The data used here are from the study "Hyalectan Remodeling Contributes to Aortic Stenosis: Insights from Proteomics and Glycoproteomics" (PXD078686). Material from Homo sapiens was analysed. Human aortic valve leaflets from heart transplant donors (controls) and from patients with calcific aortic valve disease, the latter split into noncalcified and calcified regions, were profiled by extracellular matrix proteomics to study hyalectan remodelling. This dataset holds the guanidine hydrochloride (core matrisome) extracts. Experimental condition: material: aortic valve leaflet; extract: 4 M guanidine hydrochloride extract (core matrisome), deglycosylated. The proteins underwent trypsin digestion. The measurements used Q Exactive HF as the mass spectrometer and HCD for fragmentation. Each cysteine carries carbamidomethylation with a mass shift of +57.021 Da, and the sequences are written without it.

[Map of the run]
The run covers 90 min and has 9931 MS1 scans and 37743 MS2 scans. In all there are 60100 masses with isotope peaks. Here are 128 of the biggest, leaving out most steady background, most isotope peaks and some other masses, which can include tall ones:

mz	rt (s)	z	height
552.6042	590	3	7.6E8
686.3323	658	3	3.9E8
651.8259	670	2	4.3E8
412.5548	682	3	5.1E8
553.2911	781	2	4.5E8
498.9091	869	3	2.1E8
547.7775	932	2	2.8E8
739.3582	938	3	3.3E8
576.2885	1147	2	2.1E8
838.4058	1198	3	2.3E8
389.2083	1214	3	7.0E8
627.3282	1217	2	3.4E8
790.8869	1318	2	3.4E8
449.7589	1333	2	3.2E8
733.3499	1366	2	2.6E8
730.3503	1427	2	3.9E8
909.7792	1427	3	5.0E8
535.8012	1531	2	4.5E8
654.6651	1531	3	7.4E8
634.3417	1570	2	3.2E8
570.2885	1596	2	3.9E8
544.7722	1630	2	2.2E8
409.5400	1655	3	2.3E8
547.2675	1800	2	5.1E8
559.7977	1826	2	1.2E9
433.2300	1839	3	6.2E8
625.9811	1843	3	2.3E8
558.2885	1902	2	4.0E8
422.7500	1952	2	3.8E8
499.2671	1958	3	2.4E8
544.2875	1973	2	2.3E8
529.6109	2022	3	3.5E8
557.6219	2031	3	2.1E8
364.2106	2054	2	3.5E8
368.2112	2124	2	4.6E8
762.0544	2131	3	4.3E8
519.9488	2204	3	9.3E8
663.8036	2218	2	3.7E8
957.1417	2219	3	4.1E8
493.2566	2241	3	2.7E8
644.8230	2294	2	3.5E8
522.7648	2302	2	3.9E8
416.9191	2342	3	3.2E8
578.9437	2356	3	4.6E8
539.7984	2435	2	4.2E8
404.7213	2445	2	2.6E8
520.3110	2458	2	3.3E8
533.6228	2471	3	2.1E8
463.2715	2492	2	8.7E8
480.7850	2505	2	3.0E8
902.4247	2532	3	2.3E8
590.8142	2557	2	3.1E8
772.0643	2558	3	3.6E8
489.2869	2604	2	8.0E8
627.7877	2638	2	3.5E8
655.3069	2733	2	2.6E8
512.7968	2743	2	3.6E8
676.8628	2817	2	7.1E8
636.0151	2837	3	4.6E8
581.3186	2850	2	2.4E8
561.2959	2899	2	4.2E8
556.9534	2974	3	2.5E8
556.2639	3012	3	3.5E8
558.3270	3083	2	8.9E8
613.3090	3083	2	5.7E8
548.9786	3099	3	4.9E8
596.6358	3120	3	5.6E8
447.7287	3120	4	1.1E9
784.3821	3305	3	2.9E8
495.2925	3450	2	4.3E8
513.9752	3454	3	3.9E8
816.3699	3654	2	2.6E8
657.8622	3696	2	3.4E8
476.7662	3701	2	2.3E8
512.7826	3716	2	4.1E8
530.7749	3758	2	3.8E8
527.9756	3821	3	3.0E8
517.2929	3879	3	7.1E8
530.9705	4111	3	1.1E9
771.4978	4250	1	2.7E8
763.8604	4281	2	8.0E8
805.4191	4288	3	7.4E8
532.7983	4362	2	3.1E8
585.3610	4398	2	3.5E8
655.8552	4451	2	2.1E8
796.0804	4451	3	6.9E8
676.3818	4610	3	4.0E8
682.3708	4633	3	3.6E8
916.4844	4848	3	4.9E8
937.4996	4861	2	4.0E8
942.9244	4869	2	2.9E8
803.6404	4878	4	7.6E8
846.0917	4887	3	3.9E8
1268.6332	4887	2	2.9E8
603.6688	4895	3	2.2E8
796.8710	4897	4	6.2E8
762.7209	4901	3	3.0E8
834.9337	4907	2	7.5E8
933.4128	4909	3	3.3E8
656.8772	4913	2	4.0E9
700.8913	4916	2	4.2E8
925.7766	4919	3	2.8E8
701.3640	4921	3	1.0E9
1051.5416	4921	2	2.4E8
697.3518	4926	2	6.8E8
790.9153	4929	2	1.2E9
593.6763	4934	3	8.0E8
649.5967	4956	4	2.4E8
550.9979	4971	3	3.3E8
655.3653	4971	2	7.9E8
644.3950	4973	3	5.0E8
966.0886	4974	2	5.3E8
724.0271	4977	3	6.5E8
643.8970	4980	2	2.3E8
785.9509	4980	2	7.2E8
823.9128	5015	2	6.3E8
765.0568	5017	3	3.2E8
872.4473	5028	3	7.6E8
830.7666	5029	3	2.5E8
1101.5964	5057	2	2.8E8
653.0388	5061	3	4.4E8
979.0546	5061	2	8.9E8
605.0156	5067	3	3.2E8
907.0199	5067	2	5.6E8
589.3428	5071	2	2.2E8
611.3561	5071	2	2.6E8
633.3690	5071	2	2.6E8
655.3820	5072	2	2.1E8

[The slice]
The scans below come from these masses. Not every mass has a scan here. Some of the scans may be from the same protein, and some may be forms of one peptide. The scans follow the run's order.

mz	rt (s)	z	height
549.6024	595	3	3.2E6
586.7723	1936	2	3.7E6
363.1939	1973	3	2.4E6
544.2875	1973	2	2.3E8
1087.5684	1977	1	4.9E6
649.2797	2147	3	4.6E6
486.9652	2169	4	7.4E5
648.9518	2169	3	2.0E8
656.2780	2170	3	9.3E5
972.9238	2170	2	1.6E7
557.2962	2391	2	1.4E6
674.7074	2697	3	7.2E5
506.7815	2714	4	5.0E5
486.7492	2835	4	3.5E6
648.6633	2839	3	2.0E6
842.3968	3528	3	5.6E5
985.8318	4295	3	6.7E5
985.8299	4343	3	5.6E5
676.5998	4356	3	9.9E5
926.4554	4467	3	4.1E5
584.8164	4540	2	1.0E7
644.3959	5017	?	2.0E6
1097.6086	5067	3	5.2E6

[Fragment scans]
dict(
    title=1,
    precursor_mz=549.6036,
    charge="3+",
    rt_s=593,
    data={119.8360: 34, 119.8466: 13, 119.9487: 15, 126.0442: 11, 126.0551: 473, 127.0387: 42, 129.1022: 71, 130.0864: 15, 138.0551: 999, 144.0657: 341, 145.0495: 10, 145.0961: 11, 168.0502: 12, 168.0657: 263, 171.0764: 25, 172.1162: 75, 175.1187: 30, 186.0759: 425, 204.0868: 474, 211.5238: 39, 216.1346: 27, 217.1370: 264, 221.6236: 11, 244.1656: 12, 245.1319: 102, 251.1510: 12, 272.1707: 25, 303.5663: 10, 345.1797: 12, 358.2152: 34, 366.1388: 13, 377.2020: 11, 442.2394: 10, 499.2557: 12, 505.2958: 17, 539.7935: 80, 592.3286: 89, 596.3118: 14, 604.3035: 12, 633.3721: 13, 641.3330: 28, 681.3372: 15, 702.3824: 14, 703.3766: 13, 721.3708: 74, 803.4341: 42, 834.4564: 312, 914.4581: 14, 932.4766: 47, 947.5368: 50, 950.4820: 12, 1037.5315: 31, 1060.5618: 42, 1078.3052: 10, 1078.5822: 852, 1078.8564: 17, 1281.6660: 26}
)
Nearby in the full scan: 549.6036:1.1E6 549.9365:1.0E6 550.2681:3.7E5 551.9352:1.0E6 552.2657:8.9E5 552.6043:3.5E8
Assignments: 129.1022 y1-H2O, 130.0864 y1-NH3, 138.0551 ox HexNAc fragment, 144.0657 ox HexNAc fragment, 168.0657 ox HexNAc-2H2O, 186.0759 ox HexNAc-H2O, 204.0868 ox HexNAc, 216.1346 int. SK, 217.1370 a2, 245.1319 b2, 358.2152 b3, 366.1388 ox HexHexNAc, 377.2020 y3, 505.2958 y4, 539.7935 Y0²⁺, 592.3286 y5, 641.3330 Y1²⁺, 702.3824 b6, 721.3708 y6, 803.4341 b7, 834.4564 y7, 914.4581 b8-H2O, 932.4766 b8, 947.5368 y8, 1078.5822 Y0, 1281.6660 Y1
First choice: MILESKTEK and O-linked sugar of composition HexNAc2Hex1 (+568.212 Da), position not fixed by the fragments (probable)
Protein: Versican core protein (VCAN, P13611)

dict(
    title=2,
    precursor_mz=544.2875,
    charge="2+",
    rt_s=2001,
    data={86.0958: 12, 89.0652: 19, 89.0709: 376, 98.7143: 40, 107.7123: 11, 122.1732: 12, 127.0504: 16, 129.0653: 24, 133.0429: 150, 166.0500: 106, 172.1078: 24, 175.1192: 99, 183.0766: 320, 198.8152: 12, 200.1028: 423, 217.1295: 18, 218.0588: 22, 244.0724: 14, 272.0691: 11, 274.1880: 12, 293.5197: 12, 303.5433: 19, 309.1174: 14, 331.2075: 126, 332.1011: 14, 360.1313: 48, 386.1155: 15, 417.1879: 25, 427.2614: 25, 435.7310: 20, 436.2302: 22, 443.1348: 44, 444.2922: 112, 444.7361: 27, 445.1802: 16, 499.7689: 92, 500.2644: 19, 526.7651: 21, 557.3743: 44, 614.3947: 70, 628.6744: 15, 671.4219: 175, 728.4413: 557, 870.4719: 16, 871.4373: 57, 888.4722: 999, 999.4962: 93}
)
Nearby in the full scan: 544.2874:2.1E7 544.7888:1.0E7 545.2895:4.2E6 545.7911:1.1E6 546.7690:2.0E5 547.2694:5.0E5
Assignments: 86.0958 Imm-L/I, 133.0429 Imm-C(cam), 172.1078 a2, 175.1192 y1, 183.0766 b2-NH3, 200.1028 b2, 218.0588 int. CG, 274.1880 y2, 331.2075 y3, 332.1011 int. CGGG, 360.1313 b3, 427.2614 y4-NH3, 436.2302 y9-NH3²⁺, 444.2922 y4, 444.7361 y9²⁺, 500.2644 y10-NH3²⁺, 557.3743 y5, 614.3947 y6, 671.4219 y7, 728.4413 y8, 871.4373 y9-NH3, 888.4722 y9, 999.4962 y10-NH3
First choice: AQCGGGLLGVR (confident)
Protein: Versican core protein (VCAN, P13611)

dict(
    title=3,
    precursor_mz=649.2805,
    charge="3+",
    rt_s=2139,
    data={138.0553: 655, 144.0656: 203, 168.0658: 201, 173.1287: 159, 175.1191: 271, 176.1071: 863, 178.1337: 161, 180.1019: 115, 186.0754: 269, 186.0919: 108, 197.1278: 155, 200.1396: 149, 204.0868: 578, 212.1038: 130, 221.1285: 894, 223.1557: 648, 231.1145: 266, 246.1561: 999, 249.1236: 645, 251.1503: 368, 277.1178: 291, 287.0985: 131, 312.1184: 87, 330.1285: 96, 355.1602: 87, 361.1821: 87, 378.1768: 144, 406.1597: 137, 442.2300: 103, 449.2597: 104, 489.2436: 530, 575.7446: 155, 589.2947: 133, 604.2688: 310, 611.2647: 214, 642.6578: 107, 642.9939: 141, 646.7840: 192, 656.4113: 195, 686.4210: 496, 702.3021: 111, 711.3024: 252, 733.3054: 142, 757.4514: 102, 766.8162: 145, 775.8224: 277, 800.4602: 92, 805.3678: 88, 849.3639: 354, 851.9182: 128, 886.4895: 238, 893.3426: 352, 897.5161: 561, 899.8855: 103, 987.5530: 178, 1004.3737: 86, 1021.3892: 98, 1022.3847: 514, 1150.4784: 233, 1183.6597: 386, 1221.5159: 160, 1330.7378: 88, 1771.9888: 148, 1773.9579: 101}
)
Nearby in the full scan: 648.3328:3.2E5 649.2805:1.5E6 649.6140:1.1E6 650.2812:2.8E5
Assignments: 175.1191 y1, 200.1396 int. AK, 221.1285 a2, 231.1145 b2-H2O, 246.1561 y2, 249.1236 b2, 277.1178 int. FE, 312.1184 int. EEA-H2O, 330.1285 int. EEA, 361.1821 y3, 378.1768 b3-H2O, 406.1597 int. FEE, 489.2436 y4, 575.7446 y9²⁺, 604.2688 y5, 611.2647 y10²⁺, 646.7840 y11²⁺, 702.3021 y12-H2O²⁺, 711.3024 y12²⁺, 733.3054 y6, 766.8162 y13-H2O²⁺, 775.8224 y13²⁺, 849.3639 y14²⁺, 893.3426 y7, 899.8855 y15²⁺, 1004.3737 y8-H2O, 1022.3847 y8, 1150.4784 y9, 1221.5159 y10
First choice: FTFEEAAKECEN(+0.98)QDAR (confident)
Protein: Versican core protein (VCAN, P13611)

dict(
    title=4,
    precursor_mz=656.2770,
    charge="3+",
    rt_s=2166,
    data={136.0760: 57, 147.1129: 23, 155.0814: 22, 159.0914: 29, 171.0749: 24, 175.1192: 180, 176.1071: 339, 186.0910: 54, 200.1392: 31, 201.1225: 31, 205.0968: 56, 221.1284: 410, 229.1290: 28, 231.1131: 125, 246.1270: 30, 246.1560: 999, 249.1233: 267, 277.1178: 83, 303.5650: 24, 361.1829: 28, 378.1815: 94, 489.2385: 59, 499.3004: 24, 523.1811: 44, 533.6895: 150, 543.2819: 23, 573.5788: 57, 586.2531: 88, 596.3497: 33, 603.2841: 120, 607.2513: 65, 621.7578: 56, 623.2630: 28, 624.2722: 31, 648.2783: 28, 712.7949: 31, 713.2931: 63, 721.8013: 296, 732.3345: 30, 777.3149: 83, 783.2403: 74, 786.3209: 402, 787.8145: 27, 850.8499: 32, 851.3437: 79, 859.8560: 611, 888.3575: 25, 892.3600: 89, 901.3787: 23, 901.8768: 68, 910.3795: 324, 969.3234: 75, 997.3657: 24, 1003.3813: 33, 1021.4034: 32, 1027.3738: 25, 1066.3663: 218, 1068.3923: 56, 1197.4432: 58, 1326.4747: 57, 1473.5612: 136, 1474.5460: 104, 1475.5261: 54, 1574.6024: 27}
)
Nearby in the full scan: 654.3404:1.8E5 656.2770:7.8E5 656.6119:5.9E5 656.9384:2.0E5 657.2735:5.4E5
Compared with scan 3, the neutral mass is about 20.99 Da heavier. The peaks in common include that scan's b2, y1, y2, y3 and y4. Shifted by that mass, divided by the ion's charge: scan 3's y10²⁺ to 621.7578, y12²⁺ to 721.8013, y13²⁺ to 786.3209, y14²⁺ to 859.8560, y15²⁺ to 910.3795.
Assignments: 175.1192 y1, 200.1392 int. AK, 221.1284 a2, 229.1290 y2-NH3, 231.1131 b2-H2O, 246.1560 y2, 249.1233 b2, 277.1178 int. FE, 361.1829 y3, 378.1815 b3-H2O, 489.2385 y4, 603.2841 y5, 607.2513 y15³⁺, 621.7578 y10²⁺, 648.2783 y11-H2O²⁺, 712.7949 y12-H2O²⁺, 713.2931 y12-NH3²⁺, 721.8013 y12²⁺, 777.3149 y13-H2O²⁺, 786.3209 y13²⁺, 850.8499 y14-H2O²⁺, 851.3437 y14-NH3²⁺, 859.8560 y14²⁺, 892.3600 y7, 901.3787 y15-H2O²⁺, 910.3795 y15²⁺
First choice: FTFEEAAKECENQDAR + a sodium ion in place of a proton (+21.982 Da) (site open) (probable)
Protein: Versican core protein (VCAN, P13611)

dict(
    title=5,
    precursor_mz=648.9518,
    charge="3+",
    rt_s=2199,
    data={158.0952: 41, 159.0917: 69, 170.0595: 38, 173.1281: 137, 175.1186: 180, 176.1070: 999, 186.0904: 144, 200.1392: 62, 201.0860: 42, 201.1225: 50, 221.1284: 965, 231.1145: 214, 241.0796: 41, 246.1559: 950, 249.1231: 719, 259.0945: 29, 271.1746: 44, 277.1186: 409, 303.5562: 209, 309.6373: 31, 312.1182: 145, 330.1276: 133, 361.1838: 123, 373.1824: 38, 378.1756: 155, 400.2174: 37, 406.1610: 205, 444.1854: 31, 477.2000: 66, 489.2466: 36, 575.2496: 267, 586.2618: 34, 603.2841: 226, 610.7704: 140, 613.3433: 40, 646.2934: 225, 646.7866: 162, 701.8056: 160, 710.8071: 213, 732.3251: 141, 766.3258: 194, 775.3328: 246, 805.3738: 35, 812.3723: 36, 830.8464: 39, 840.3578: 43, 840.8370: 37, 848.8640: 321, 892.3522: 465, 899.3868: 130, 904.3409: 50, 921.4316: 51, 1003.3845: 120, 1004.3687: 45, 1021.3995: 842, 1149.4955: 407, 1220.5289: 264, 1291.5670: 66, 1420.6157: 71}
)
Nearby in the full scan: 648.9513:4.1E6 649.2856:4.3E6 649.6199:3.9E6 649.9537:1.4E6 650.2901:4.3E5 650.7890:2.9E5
Against scan 3, this peptide measures about 0.99 Da lighter. Shared peaks include that scan's b2, y1, y2, y3 and y4. Moved by the same mass: that scan's y5 to 603.2841, y6 to 732.3251, y7 to 892.3522, y8 to 1021.3995, y9 to 1149.4955.
Assignments: 158.0952 y1-NH3, 175.1186 y1, 200.1392 int. AK, 201.0860 int. EA, 221.1284 a2, 231.1145 b2-H2O, 241.0796 int. EE-H2O, 246.1559 y2, 249.1231 b2, 259.0945 int. EE, 271.1746 int. AAK, 277.1186 int. FE, 312.1182 int. EEA-H2O, 330.1276 int. EEA, 361.1838 y3, 378.1756 b3-H2O, 400.2174 int. EAAK, 406.1610 int. FEE, 477.2000 int. FEEA, 489.2466 y4, 575.2496 y9²⁺, 586.2618 y5-NH3, 603.2841 y5, 610.7704 y10²⁺, 646.2934 y11²⁺, 701.8056 y12-H2O²⁺, 710.8071 y12²⁺, 732.3251 y6, 766.3258 y13-H2O²⁺, 775.3328 y13²⁺, 840.3578 y14-NH3²⁺, 848.8640 y14²⁺, 892.3522 y7, 899.3868 y15²⁺, 1003.3845 y8-H2O, 1004.3687 y8-NH3, 1021.3995 y8, 1149.4955 y9, 1220.5289 y10, 1291.5670 y11, 1420.6157 y12
First choice: FTFEEAAKECENQDAR (confident)
Protein: Versican core protein (VCAN, P13611)

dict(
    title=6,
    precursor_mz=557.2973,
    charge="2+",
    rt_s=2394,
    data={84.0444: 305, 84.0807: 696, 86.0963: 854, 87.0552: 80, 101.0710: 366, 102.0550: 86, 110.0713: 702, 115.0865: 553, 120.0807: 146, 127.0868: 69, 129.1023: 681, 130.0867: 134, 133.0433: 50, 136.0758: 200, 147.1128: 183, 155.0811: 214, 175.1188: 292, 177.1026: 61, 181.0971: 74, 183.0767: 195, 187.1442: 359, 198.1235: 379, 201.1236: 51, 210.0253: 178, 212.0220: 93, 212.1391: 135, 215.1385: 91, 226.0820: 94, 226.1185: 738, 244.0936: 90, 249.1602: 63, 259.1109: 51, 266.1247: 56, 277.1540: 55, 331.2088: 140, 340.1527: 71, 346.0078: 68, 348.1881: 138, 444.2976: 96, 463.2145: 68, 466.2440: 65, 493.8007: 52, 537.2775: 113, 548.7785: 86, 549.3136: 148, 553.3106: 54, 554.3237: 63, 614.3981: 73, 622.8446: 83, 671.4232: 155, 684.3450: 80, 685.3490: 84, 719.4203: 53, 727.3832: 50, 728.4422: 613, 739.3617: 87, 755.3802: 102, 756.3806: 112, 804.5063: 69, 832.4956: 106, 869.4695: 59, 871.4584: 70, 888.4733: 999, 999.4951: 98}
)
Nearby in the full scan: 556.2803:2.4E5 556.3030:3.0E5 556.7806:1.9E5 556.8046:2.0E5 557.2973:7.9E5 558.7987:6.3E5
Relative to scan 2, this peptide measures about 26.02 Da heavier. The peaks in common include scan 2's y1, y3, y4, y6, y7, y8 and y9. Moved by the same mass: that scan's b2 to 226.1185.
Assignments: 84.0444 Imm-Q-NH3, 86.0963 Imm-L/I, 101.0710 Imm-Q, 133.0433 Imm-C(cam), 175.1188 y1, 198.1235 a2, 226.1185 b2, 331.2088 y3, 444.2976 y4, 548.7785 prec-NH3²⁺, 614.3981 y6, 671.4232 y7, 728.4422 y8, 888.4733 y9, 999.4951 y10-NH3
First choice: (+26.02)-AQCGGGLLGVR (probable)
Protein: Versican core protein (VCAN, P13611)

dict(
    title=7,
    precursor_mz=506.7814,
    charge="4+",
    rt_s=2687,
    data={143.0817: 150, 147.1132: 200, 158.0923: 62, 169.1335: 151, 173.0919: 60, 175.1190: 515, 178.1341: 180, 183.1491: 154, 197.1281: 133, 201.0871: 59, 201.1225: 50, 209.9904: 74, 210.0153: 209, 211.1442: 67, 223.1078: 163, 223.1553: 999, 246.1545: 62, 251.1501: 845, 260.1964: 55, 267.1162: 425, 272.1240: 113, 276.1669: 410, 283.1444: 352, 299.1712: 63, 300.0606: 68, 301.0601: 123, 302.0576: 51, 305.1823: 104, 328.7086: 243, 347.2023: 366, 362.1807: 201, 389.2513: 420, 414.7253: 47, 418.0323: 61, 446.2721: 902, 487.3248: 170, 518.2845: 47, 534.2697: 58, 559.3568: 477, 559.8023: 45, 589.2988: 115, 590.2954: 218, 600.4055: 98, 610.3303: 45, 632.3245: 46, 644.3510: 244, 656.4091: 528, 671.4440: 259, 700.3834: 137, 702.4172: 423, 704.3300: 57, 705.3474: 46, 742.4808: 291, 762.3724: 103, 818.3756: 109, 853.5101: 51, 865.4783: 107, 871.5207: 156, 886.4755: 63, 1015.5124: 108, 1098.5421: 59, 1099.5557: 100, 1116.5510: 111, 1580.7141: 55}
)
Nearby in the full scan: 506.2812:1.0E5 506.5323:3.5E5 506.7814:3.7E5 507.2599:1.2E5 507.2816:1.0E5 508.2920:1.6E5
Assignments: 158.0923 y1-NH3, 169.1335 int. PV-CO, 173.0919 int. TA, 175.1190 y1, 183.1491 int. IP-CO, 197.1281 int. PV, 201.1225 int. VT, 211.1442 int. IP, 223.1553 a2, 246.1545 y2, 251.1501 b2, 328.7086 y6²⁺, 347.2023 y3, 446.2721 y4, 518.2845 b9²⁺, 559.3568 y5, 559.8023 b10-H2O²⁺, 589.2988 int. PSKEF, 656.4091 y6, 886.4755 y16²⁺
First choice: HIPSKEFPVTETPLVTAR via the M+2 peak (probable)
Protein: Versican core protein (VCAN, P13611)

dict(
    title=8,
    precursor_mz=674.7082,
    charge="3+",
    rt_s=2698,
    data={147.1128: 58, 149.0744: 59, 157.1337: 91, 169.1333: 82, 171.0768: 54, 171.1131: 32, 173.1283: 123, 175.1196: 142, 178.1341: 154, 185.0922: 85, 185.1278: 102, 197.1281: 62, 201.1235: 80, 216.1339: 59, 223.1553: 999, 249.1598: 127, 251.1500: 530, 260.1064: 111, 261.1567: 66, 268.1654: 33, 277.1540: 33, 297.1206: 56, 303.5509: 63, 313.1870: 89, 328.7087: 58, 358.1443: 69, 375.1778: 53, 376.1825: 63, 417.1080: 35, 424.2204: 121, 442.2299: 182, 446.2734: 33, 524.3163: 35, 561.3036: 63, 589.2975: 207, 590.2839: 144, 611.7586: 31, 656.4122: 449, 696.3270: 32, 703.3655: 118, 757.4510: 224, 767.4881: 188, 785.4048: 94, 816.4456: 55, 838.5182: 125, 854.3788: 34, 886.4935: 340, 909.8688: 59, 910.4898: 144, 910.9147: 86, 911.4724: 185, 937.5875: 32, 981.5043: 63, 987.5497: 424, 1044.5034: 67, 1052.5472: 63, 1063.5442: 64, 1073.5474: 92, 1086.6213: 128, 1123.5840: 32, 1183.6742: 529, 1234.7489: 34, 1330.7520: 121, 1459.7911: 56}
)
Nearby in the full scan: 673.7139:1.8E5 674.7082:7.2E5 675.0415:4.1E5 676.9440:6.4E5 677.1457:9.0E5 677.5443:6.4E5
Assignments: 169.1333 int. PV-CO, 173.1283 int. VT-CO, 175.1196 y1, 185.0922 int. PS, 197.1281 int. PV, 201.1235 int. VT, 216.1339 int. SK, 223.1553 a2, 251.1500 b2, 313.1870 int. PSK, 328.7087 y6²⁺, 442.2299 int. PSKE, 446.2734 y4, 589.2975 int. PSKEF, 656.4122 y6, 757.4510 y7, 886.4935 y8, 987.5497 y9, 1086.6213 y10, 1183.6742 y11, 1330.7520 y12, 1459.7911 y13
First choice: HIPSKEFPVTETPLVTAR (confident)
Protein: Versican core protein (VCAN, P13611)

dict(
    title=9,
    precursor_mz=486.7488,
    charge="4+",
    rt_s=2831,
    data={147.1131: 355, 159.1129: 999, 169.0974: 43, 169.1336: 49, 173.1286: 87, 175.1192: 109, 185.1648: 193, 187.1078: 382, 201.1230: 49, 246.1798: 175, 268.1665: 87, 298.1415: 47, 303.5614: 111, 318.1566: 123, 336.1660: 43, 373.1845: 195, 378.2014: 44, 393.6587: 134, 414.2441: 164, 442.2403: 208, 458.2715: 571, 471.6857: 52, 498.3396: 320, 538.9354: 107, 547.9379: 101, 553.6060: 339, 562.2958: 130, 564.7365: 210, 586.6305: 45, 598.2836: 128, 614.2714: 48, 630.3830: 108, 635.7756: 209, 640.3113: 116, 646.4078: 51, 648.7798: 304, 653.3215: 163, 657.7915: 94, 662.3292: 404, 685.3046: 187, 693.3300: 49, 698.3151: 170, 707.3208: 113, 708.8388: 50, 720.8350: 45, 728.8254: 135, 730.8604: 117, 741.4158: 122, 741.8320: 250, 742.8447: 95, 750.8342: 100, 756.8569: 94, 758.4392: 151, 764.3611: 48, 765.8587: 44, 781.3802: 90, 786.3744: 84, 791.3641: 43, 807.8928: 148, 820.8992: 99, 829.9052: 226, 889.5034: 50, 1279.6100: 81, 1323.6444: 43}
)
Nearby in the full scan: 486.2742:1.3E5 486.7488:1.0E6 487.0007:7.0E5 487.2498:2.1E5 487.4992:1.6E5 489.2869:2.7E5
Assignments: 147.1131 y1, 159.1129 a2, 169.0974 b2-H2O, 173.1286 y3²⁺, 187.1078 b2, 246.1798 y2, 268.1665 b3-H2O, 318.1566 int. PTH-H2O, 336.1660 int. PTH, 553.6060 y16³⁺, 586.6305 y17³⁺, 614.2714 b12²⁺, 646.4078 y6, 653.3215 y13-H2O²⁺, 662.3292 y13²⁺, 730.8604 y14²⁺, 781.3802 y15²⁺, 791.3641 b16-H2O²⁺, 820.8992 y16-H2O²⁺, 829.9052 y16²⁺, 889.5034 y9, 1323.6444 y13
First choice: VSVPTHPEAVGDASLTVVK + a calcium ion in place of two protons (+37.947 Da) (site open) (probable)
Protein: Versican core protein (VCAN, P13611)

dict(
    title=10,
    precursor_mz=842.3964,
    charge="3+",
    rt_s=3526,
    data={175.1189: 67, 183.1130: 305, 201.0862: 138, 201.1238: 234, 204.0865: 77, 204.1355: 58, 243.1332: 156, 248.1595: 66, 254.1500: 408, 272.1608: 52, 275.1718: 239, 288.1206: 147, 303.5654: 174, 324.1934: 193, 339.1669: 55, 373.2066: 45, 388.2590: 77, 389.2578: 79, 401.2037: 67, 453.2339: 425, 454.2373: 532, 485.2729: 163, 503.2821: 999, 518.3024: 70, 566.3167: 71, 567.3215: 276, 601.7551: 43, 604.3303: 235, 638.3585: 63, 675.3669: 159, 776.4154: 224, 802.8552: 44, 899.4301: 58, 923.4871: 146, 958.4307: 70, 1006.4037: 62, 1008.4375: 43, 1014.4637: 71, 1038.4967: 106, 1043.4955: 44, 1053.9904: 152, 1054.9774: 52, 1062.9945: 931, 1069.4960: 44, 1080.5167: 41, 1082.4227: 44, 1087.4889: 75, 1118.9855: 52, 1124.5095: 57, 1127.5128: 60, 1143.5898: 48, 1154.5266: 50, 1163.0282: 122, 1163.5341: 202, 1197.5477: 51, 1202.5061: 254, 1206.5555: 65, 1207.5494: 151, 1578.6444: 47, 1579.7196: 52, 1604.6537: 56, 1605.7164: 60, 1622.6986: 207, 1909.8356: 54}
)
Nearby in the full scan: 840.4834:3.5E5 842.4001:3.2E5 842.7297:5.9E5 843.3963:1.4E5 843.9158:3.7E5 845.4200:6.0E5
Assignments: 183.1130 b2-H2O, 201.0862 int. AE, 201.1238 b2, 248.1595 y2, 254.1500 b3-H2O, 272.1608 b3, 288.1206 int. SAE, 373.2066 a4, 401.2037 b4, 485.2729 y5-H2O, 503.2821 y5, 604.3303 y6, 675.3669 y7, 776.4154 y8, 899.4301 y16²⁺, 923.4871 y9, 1014.4637 y18²⁺, 1053.9904 y19-H2O²⁺, 1062.9945 y19²⁺, 1127.5128 y20²⁺, 1154.5266 y21-NH3²⁺, 1163.0282 y21²⁺, 1163.5341 y21²⁺ iso1, 1197.5477 y22-H2O²⁺, 1206.5555 y22²⁺, 1909.8356 y17-NH3
First choice: LSAEPTEVRDMEEDFTATPGTTK (confident)
Protein: Versican core protein (VCAN, P13611)

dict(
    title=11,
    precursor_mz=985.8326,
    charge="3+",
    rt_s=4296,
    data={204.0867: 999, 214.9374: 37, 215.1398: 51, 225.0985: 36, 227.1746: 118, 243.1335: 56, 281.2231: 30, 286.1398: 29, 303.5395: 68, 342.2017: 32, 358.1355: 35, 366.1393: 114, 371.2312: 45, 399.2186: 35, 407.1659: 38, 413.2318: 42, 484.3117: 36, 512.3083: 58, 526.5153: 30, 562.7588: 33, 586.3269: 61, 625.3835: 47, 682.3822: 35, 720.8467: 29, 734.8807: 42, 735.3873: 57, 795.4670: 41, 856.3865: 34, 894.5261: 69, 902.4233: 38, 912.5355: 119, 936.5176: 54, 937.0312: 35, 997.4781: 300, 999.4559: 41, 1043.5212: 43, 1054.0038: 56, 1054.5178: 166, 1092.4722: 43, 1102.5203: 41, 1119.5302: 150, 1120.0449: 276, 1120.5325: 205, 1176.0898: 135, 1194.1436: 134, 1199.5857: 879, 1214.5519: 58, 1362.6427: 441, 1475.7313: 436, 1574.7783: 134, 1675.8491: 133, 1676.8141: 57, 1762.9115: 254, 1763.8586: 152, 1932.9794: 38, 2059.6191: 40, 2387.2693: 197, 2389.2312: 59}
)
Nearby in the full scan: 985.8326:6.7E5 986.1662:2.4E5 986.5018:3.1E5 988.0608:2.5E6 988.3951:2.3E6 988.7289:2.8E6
Assignments: 204.0867 ox HexNAc, 227.1746 b2, 286.1398 int. VEG, 342.2017 int. LVE, 366.1393 ox HexHexNAc, 413.2318 y3, 484.3117 a5, 512.3083 b5, 625.3835 b6, 795.4670 b8-H2O, 894.5261 b9-H2O, 902.4233 y7, 912.5355 b9, 997.4781 y8-H2O, 1102.5203 y9, 1194.1436 Y0²⁺, 1199.5857 y10, 1362.6427 y11, 1475.7313 y12, 1574.7783 y13, 1675.8491 y14, 1762.9115 y15, 1932.9794 y17, 2387.2693 Y0
First choice: ILVEGISTVIYPSLQTEMTHR plus O-linked sugar of composition HexNAc2Hex1 (+568.212 Da), site not determined (probable)
Protein: Versican core protein (VCAN, P13611)

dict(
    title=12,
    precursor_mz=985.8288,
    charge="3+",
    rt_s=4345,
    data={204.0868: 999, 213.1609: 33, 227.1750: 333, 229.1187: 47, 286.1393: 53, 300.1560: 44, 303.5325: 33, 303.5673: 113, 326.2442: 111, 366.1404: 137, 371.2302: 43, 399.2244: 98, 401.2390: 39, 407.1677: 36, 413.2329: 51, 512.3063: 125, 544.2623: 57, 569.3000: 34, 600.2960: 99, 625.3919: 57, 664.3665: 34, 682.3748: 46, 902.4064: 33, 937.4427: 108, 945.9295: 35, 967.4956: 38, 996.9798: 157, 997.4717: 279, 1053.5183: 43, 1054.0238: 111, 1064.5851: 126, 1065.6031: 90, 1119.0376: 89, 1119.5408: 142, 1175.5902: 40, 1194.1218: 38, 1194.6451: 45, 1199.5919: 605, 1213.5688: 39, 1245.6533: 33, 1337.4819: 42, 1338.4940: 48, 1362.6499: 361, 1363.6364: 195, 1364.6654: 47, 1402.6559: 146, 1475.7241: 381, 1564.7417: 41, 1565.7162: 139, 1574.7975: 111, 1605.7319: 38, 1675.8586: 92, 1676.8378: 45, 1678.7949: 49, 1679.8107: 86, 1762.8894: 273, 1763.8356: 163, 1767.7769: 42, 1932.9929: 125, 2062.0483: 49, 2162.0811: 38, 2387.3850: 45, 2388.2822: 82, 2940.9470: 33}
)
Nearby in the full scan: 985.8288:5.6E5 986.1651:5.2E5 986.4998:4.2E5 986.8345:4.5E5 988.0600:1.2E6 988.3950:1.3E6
Assignments: 204.0868 ox HexNAc, 213.1609 int. LV, 227.1750 b2, 229.1187 int. VE, 286.1393 int. VEG, 300.1560 int. EGI, 326.2442 b3, 366.1404 ox HexHexNAc, 399.2244 int. LVEG, 401.2390 int. ISTV, 413.2329 y3, 512.3063 b5, 544.2623 y4, 600.2960 y10²⁺, 625.3919 b6, 902.4064 y7, 997.4717 y8-H2O, 1194.1218 Y0²⁺, 1199.5919 y10, 1362.6499 y11, 1475.7241 y12, 1574.7975 y13, 1675.8586 y14, 1762.8894 y15, 1932.9929 y17, 2062.0483 y18
First choice: ILVEGISTVIYPSLQTEMTHR, carrying O-linked sugar of composition HexNAc2Hex1 (+568.212 Da) at an undetermined site (probable)
Protein: Versican core protein (VCAN, P13611)

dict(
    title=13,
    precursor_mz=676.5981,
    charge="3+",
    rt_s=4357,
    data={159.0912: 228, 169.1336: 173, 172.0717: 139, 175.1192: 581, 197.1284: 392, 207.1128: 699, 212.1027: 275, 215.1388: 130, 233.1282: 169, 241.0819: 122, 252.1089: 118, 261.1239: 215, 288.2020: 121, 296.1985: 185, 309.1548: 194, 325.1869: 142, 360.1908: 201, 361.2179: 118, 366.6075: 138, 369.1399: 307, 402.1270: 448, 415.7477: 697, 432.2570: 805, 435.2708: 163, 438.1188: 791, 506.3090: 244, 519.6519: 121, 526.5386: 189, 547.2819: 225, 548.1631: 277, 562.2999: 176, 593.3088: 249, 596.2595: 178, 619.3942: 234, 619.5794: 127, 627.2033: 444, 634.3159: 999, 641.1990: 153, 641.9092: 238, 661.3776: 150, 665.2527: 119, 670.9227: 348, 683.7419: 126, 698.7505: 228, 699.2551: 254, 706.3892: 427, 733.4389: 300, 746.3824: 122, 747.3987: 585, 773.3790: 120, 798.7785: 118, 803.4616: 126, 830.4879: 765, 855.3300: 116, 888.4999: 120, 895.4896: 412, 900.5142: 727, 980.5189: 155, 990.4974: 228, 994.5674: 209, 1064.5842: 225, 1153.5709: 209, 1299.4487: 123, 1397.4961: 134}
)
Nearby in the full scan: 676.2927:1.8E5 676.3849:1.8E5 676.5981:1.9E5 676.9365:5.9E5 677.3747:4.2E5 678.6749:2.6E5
Assignments: 159.0912 Imm-W, 172.0717 b2, 175.1192 y1, 361.2179 y3, 432.2570 y4, 547.2819 y5, 619.5794 y15³⁺, 634.3159 y6, 670.9227 prec-NH3³⁺, 747.3987 y7, 855.3300 y14²⁺, 990.4974 y9, 1153.5709 y10
First choice: NGFDQCDYGWLSDASVR plus a calcium ion in place of two protons (+37.947 Da), site not determined (probable)
Protein: Versican core protein (VCAN, P13611)

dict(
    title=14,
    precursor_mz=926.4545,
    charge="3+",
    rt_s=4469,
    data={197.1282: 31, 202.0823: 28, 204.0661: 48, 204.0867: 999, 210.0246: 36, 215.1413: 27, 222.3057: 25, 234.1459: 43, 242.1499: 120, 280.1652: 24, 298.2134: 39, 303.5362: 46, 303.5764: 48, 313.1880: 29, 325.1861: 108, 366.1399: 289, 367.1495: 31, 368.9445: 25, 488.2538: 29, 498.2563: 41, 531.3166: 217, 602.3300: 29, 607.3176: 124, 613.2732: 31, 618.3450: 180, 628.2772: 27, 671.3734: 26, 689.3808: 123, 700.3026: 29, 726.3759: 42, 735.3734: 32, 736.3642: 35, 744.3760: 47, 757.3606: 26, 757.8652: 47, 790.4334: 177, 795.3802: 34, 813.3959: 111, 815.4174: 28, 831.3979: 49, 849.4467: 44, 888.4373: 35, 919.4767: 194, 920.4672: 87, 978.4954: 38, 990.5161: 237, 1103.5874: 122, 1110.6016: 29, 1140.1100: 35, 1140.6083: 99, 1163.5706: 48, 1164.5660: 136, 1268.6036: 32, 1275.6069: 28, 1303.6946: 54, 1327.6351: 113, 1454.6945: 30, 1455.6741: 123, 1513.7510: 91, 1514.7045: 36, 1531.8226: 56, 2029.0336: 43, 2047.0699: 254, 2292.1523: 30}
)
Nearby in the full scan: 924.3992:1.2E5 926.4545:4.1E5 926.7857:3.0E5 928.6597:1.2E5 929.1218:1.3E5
Assignments: 204.0867 ox HexNAc, 234.1459 y2, 298.2134 int. ILA, 366.1399 ox HexHexNAc, 498.2563 b5-H2O, 531.3166 y5, 613.2732 b6-H2O, 618.3450 y6, 671.3734 y7-H2O, 689.3808 y7, 726.3759 b7-H2O, 744.3760 b7, 790.4334 y8, 813.3959 b8-H2O, 831.3979 b8, 919.4767 y9, 990.5161 y10, 1103.5874 y11, 1110.6016 b11-H2O, 1303.6946 y13, 1531.8226 y15, 2047.0699 Y0
First choice: EATTIDLSILAETASPSLSK, carrying O-linked sugar of composition HexNAc2Hex2 (+730.264 Da) at an undetermined site (probable)
Protein: Versican core protein (VCAN, P13611)

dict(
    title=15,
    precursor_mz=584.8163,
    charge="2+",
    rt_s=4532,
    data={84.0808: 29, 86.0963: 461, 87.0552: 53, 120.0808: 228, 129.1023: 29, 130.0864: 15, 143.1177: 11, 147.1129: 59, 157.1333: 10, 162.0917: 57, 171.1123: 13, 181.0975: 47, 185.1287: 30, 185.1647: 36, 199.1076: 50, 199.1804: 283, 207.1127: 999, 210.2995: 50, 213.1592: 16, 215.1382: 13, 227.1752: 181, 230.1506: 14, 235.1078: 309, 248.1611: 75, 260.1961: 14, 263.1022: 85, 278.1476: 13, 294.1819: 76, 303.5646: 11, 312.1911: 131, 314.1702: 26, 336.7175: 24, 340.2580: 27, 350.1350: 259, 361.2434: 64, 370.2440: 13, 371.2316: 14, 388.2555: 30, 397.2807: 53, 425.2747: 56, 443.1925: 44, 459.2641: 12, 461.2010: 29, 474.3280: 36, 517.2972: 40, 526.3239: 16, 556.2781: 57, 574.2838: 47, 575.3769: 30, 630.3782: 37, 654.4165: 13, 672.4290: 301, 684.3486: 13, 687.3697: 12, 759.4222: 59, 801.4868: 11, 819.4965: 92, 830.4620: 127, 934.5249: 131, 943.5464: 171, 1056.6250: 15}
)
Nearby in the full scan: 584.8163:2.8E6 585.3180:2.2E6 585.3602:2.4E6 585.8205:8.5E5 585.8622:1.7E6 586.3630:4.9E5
Assignments: 84.0808 Imm-K-NH3, 86.0963 Imm-L/I, 120.0808 Imm-F, 129.1023 y1-H2O, 130.0864 y1-NH3, 147.1129 y1, 171.1123 int. PT-CO, 181.0975 int. PT-H2O, 199.1076 int. PT, 207.1127 a2, 215.1382 int. TL, 230.1506 y2-H2O, 235.1078 b2, 248.1611 y2, 263.1022 int. FD, 294.1819 int. PTL-H2O, 312.1911 int. PTL, 336.7175 y6²⁺, 350.1350 b3, 361.2434 y3, 425.2747 int. PTLI, 461.2010 int. DFPT, 474.3280 y4, 526.3239 int. PTLIT, 575.3769 y5, 654.4165 y6-H2O, 672.4290 y6, 801.4868 y7-H2O, 819.4965 y7, 934.5249 y8
First choice: SFDFPTLITK (confident)
Protein: Versican core protein (VCAN, P13611)
Further peaks fit a co-eluting peptide: ILLAELEQLK, 2+, precursor 585.36. Ions: 227.1752 b2, 260.1961 y2, 340.2580 b3, 388.2555 y3, 517.2972 y4, 630.3782 y5, 759.4222 y6, 830.4620 y7, 943.5464 y8, 1056.6250 y9

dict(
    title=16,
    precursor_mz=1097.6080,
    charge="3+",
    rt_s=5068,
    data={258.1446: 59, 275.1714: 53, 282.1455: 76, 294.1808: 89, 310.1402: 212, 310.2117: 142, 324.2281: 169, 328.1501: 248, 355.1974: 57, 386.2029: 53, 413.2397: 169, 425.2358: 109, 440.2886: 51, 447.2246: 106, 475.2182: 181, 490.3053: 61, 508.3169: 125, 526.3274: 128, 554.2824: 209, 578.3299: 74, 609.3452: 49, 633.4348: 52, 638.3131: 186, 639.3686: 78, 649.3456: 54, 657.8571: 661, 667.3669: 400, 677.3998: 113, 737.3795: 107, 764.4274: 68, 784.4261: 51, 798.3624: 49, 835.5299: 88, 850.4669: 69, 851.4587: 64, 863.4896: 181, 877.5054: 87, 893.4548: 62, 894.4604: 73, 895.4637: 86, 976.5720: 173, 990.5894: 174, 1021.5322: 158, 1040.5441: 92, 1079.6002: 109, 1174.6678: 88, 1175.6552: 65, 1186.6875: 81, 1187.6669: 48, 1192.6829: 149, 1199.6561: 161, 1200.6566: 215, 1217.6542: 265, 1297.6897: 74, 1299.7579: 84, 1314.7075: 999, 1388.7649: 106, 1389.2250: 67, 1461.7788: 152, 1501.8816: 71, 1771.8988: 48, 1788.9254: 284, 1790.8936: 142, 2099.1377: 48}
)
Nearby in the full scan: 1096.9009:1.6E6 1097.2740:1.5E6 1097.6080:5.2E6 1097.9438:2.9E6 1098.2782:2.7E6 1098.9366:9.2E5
Assignments: 258.1446 y2-NH3, 275.1714 y2, 282.1455 b3-H2O, 294.1808 int. PPV, 310.1402 int. PTE-H2O, 310.2117 int. PLV, 324.2281 int. PII, 328.1501 int. PTE, 386.2029 y3-H2O, 413.2397 b4, 475.2182 int. PTEF, 508.3169 b5-H2O, 526.3274 b5, 554.2824 int. PLVDE, 578.3299 int. PPVGNI, 633.4348 int. PIIPLV, 638.3131 y5, 649.3456 y12-NH3²⁺, 657.8571 y12²⁺, 667.3669 int. PLVDEL, 737.3795 y6, 835.5299 b8, 850.4669 y7, 1021.5322 y9, 1079.6002 b10, 1174.6678 b11-H2O, 1192.6829 b11, 1217.6542 y11, 1297.6897 y12-NH3, 1314.7075 y12, 1461.7788 y13, 1501.8816 b14, 1771.8988 y16-NH3, 1788.9254 y16
First choice: TTPIIPLVDELPVIPTEFPPVGNIVSFEQK via the M+1 peak (probable)
Protein: Versican core protein (VCAN, P13611)

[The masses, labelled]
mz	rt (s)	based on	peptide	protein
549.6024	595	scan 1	MILESKTEK with O-linked sugar of composition HexNAc2Hex1 (+568.212 Da) (unlocalised)	VCAN
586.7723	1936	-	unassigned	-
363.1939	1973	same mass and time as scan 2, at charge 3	AQCGGGLLGVR	VCAN
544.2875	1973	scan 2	AQCGGGLLGVR	VCAN
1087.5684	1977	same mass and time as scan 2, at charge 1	AQCGGGLLGVR	VCAN
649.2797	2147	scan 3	FTFEEAAKECEN(+0.98)QDAR	VCAN
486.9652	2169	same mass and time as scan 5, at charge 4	FTFEEAAKECENQDAR	VCAN
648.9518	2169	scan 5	FTFEEAAKECENQDAR	VCAN
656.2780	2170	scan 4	FTFEEAAKECENQDAR with a sodium ion in place of a proton (+21.982 Da); the site is not settled	VCAN
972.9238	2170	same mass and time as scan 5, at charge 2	FTFEEAAKECENQDAR	VCAN
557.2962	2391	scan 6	(+26.02)-AQCGGGLLGVR	VCAN
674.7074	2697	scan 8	HIPSKEFPVTETPLVTAR	VCAN
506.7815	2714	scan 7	HIPSKEFPVTETPLVTAR via the M+2 peak	VCAN
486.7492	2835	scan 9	VSVPTHPEAVGDASLTVVK, carrying a calcium ion in place of two protons (+37.947 Da) at an undetermined site	VCAN
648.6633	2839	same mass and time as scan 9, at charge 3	VSVPTHPEAVGDASLTVVK with a calcium ion in place of two protons (+37.947 Da) (unlocalised)	VCAN
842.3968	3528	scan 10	LSAEPTEVRDMEEDFTATPGTTK	VCAN
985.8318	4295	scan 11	ILVEGISTVIYPSLQTEMTHR and O-linked sugar of composition HexNAc2Hex1 (+568.212 Da), position not fixed by the fragments	VCAN
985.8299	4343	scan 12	ILVEGISTVIYPSLQTEMTHR, carrying O-linked sugar of composition HexNAc2Hex1 (+568.212 Da) at an undetermined site	VCAN
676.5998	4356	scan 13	NGFDQCDYGWLSDASVR plus a calcium ion in place of two protons (+37.947 Da), site not determined	VCAN
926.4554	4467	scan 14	EATTIDLSILAETASPSLSK with O-linked sugar of composition HexNAc2Hex2 (+730.264 Da); the site is not settled	VCAN
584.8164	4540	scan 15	SFDFPTLITK	VCAN
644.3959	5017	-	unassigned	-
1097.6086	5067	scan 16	TTPIIPLVDELPVIPTEFPPVGNIVSFEQK via the M+1 peak	VCAN

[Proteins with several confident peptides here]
- Scans 1, 2, 3, 4, 5, 6, 7, 8, 9, 10, 11, 12, 13, 14, 15 and 16: 11 peptides of Versican core protein (VCAN, P13611). These scans cover residues 101-119, 261-276, 289-305, 313-323, 350-369, 378-407, 507-533, 663-683 and 746-778 of its 3396 residues.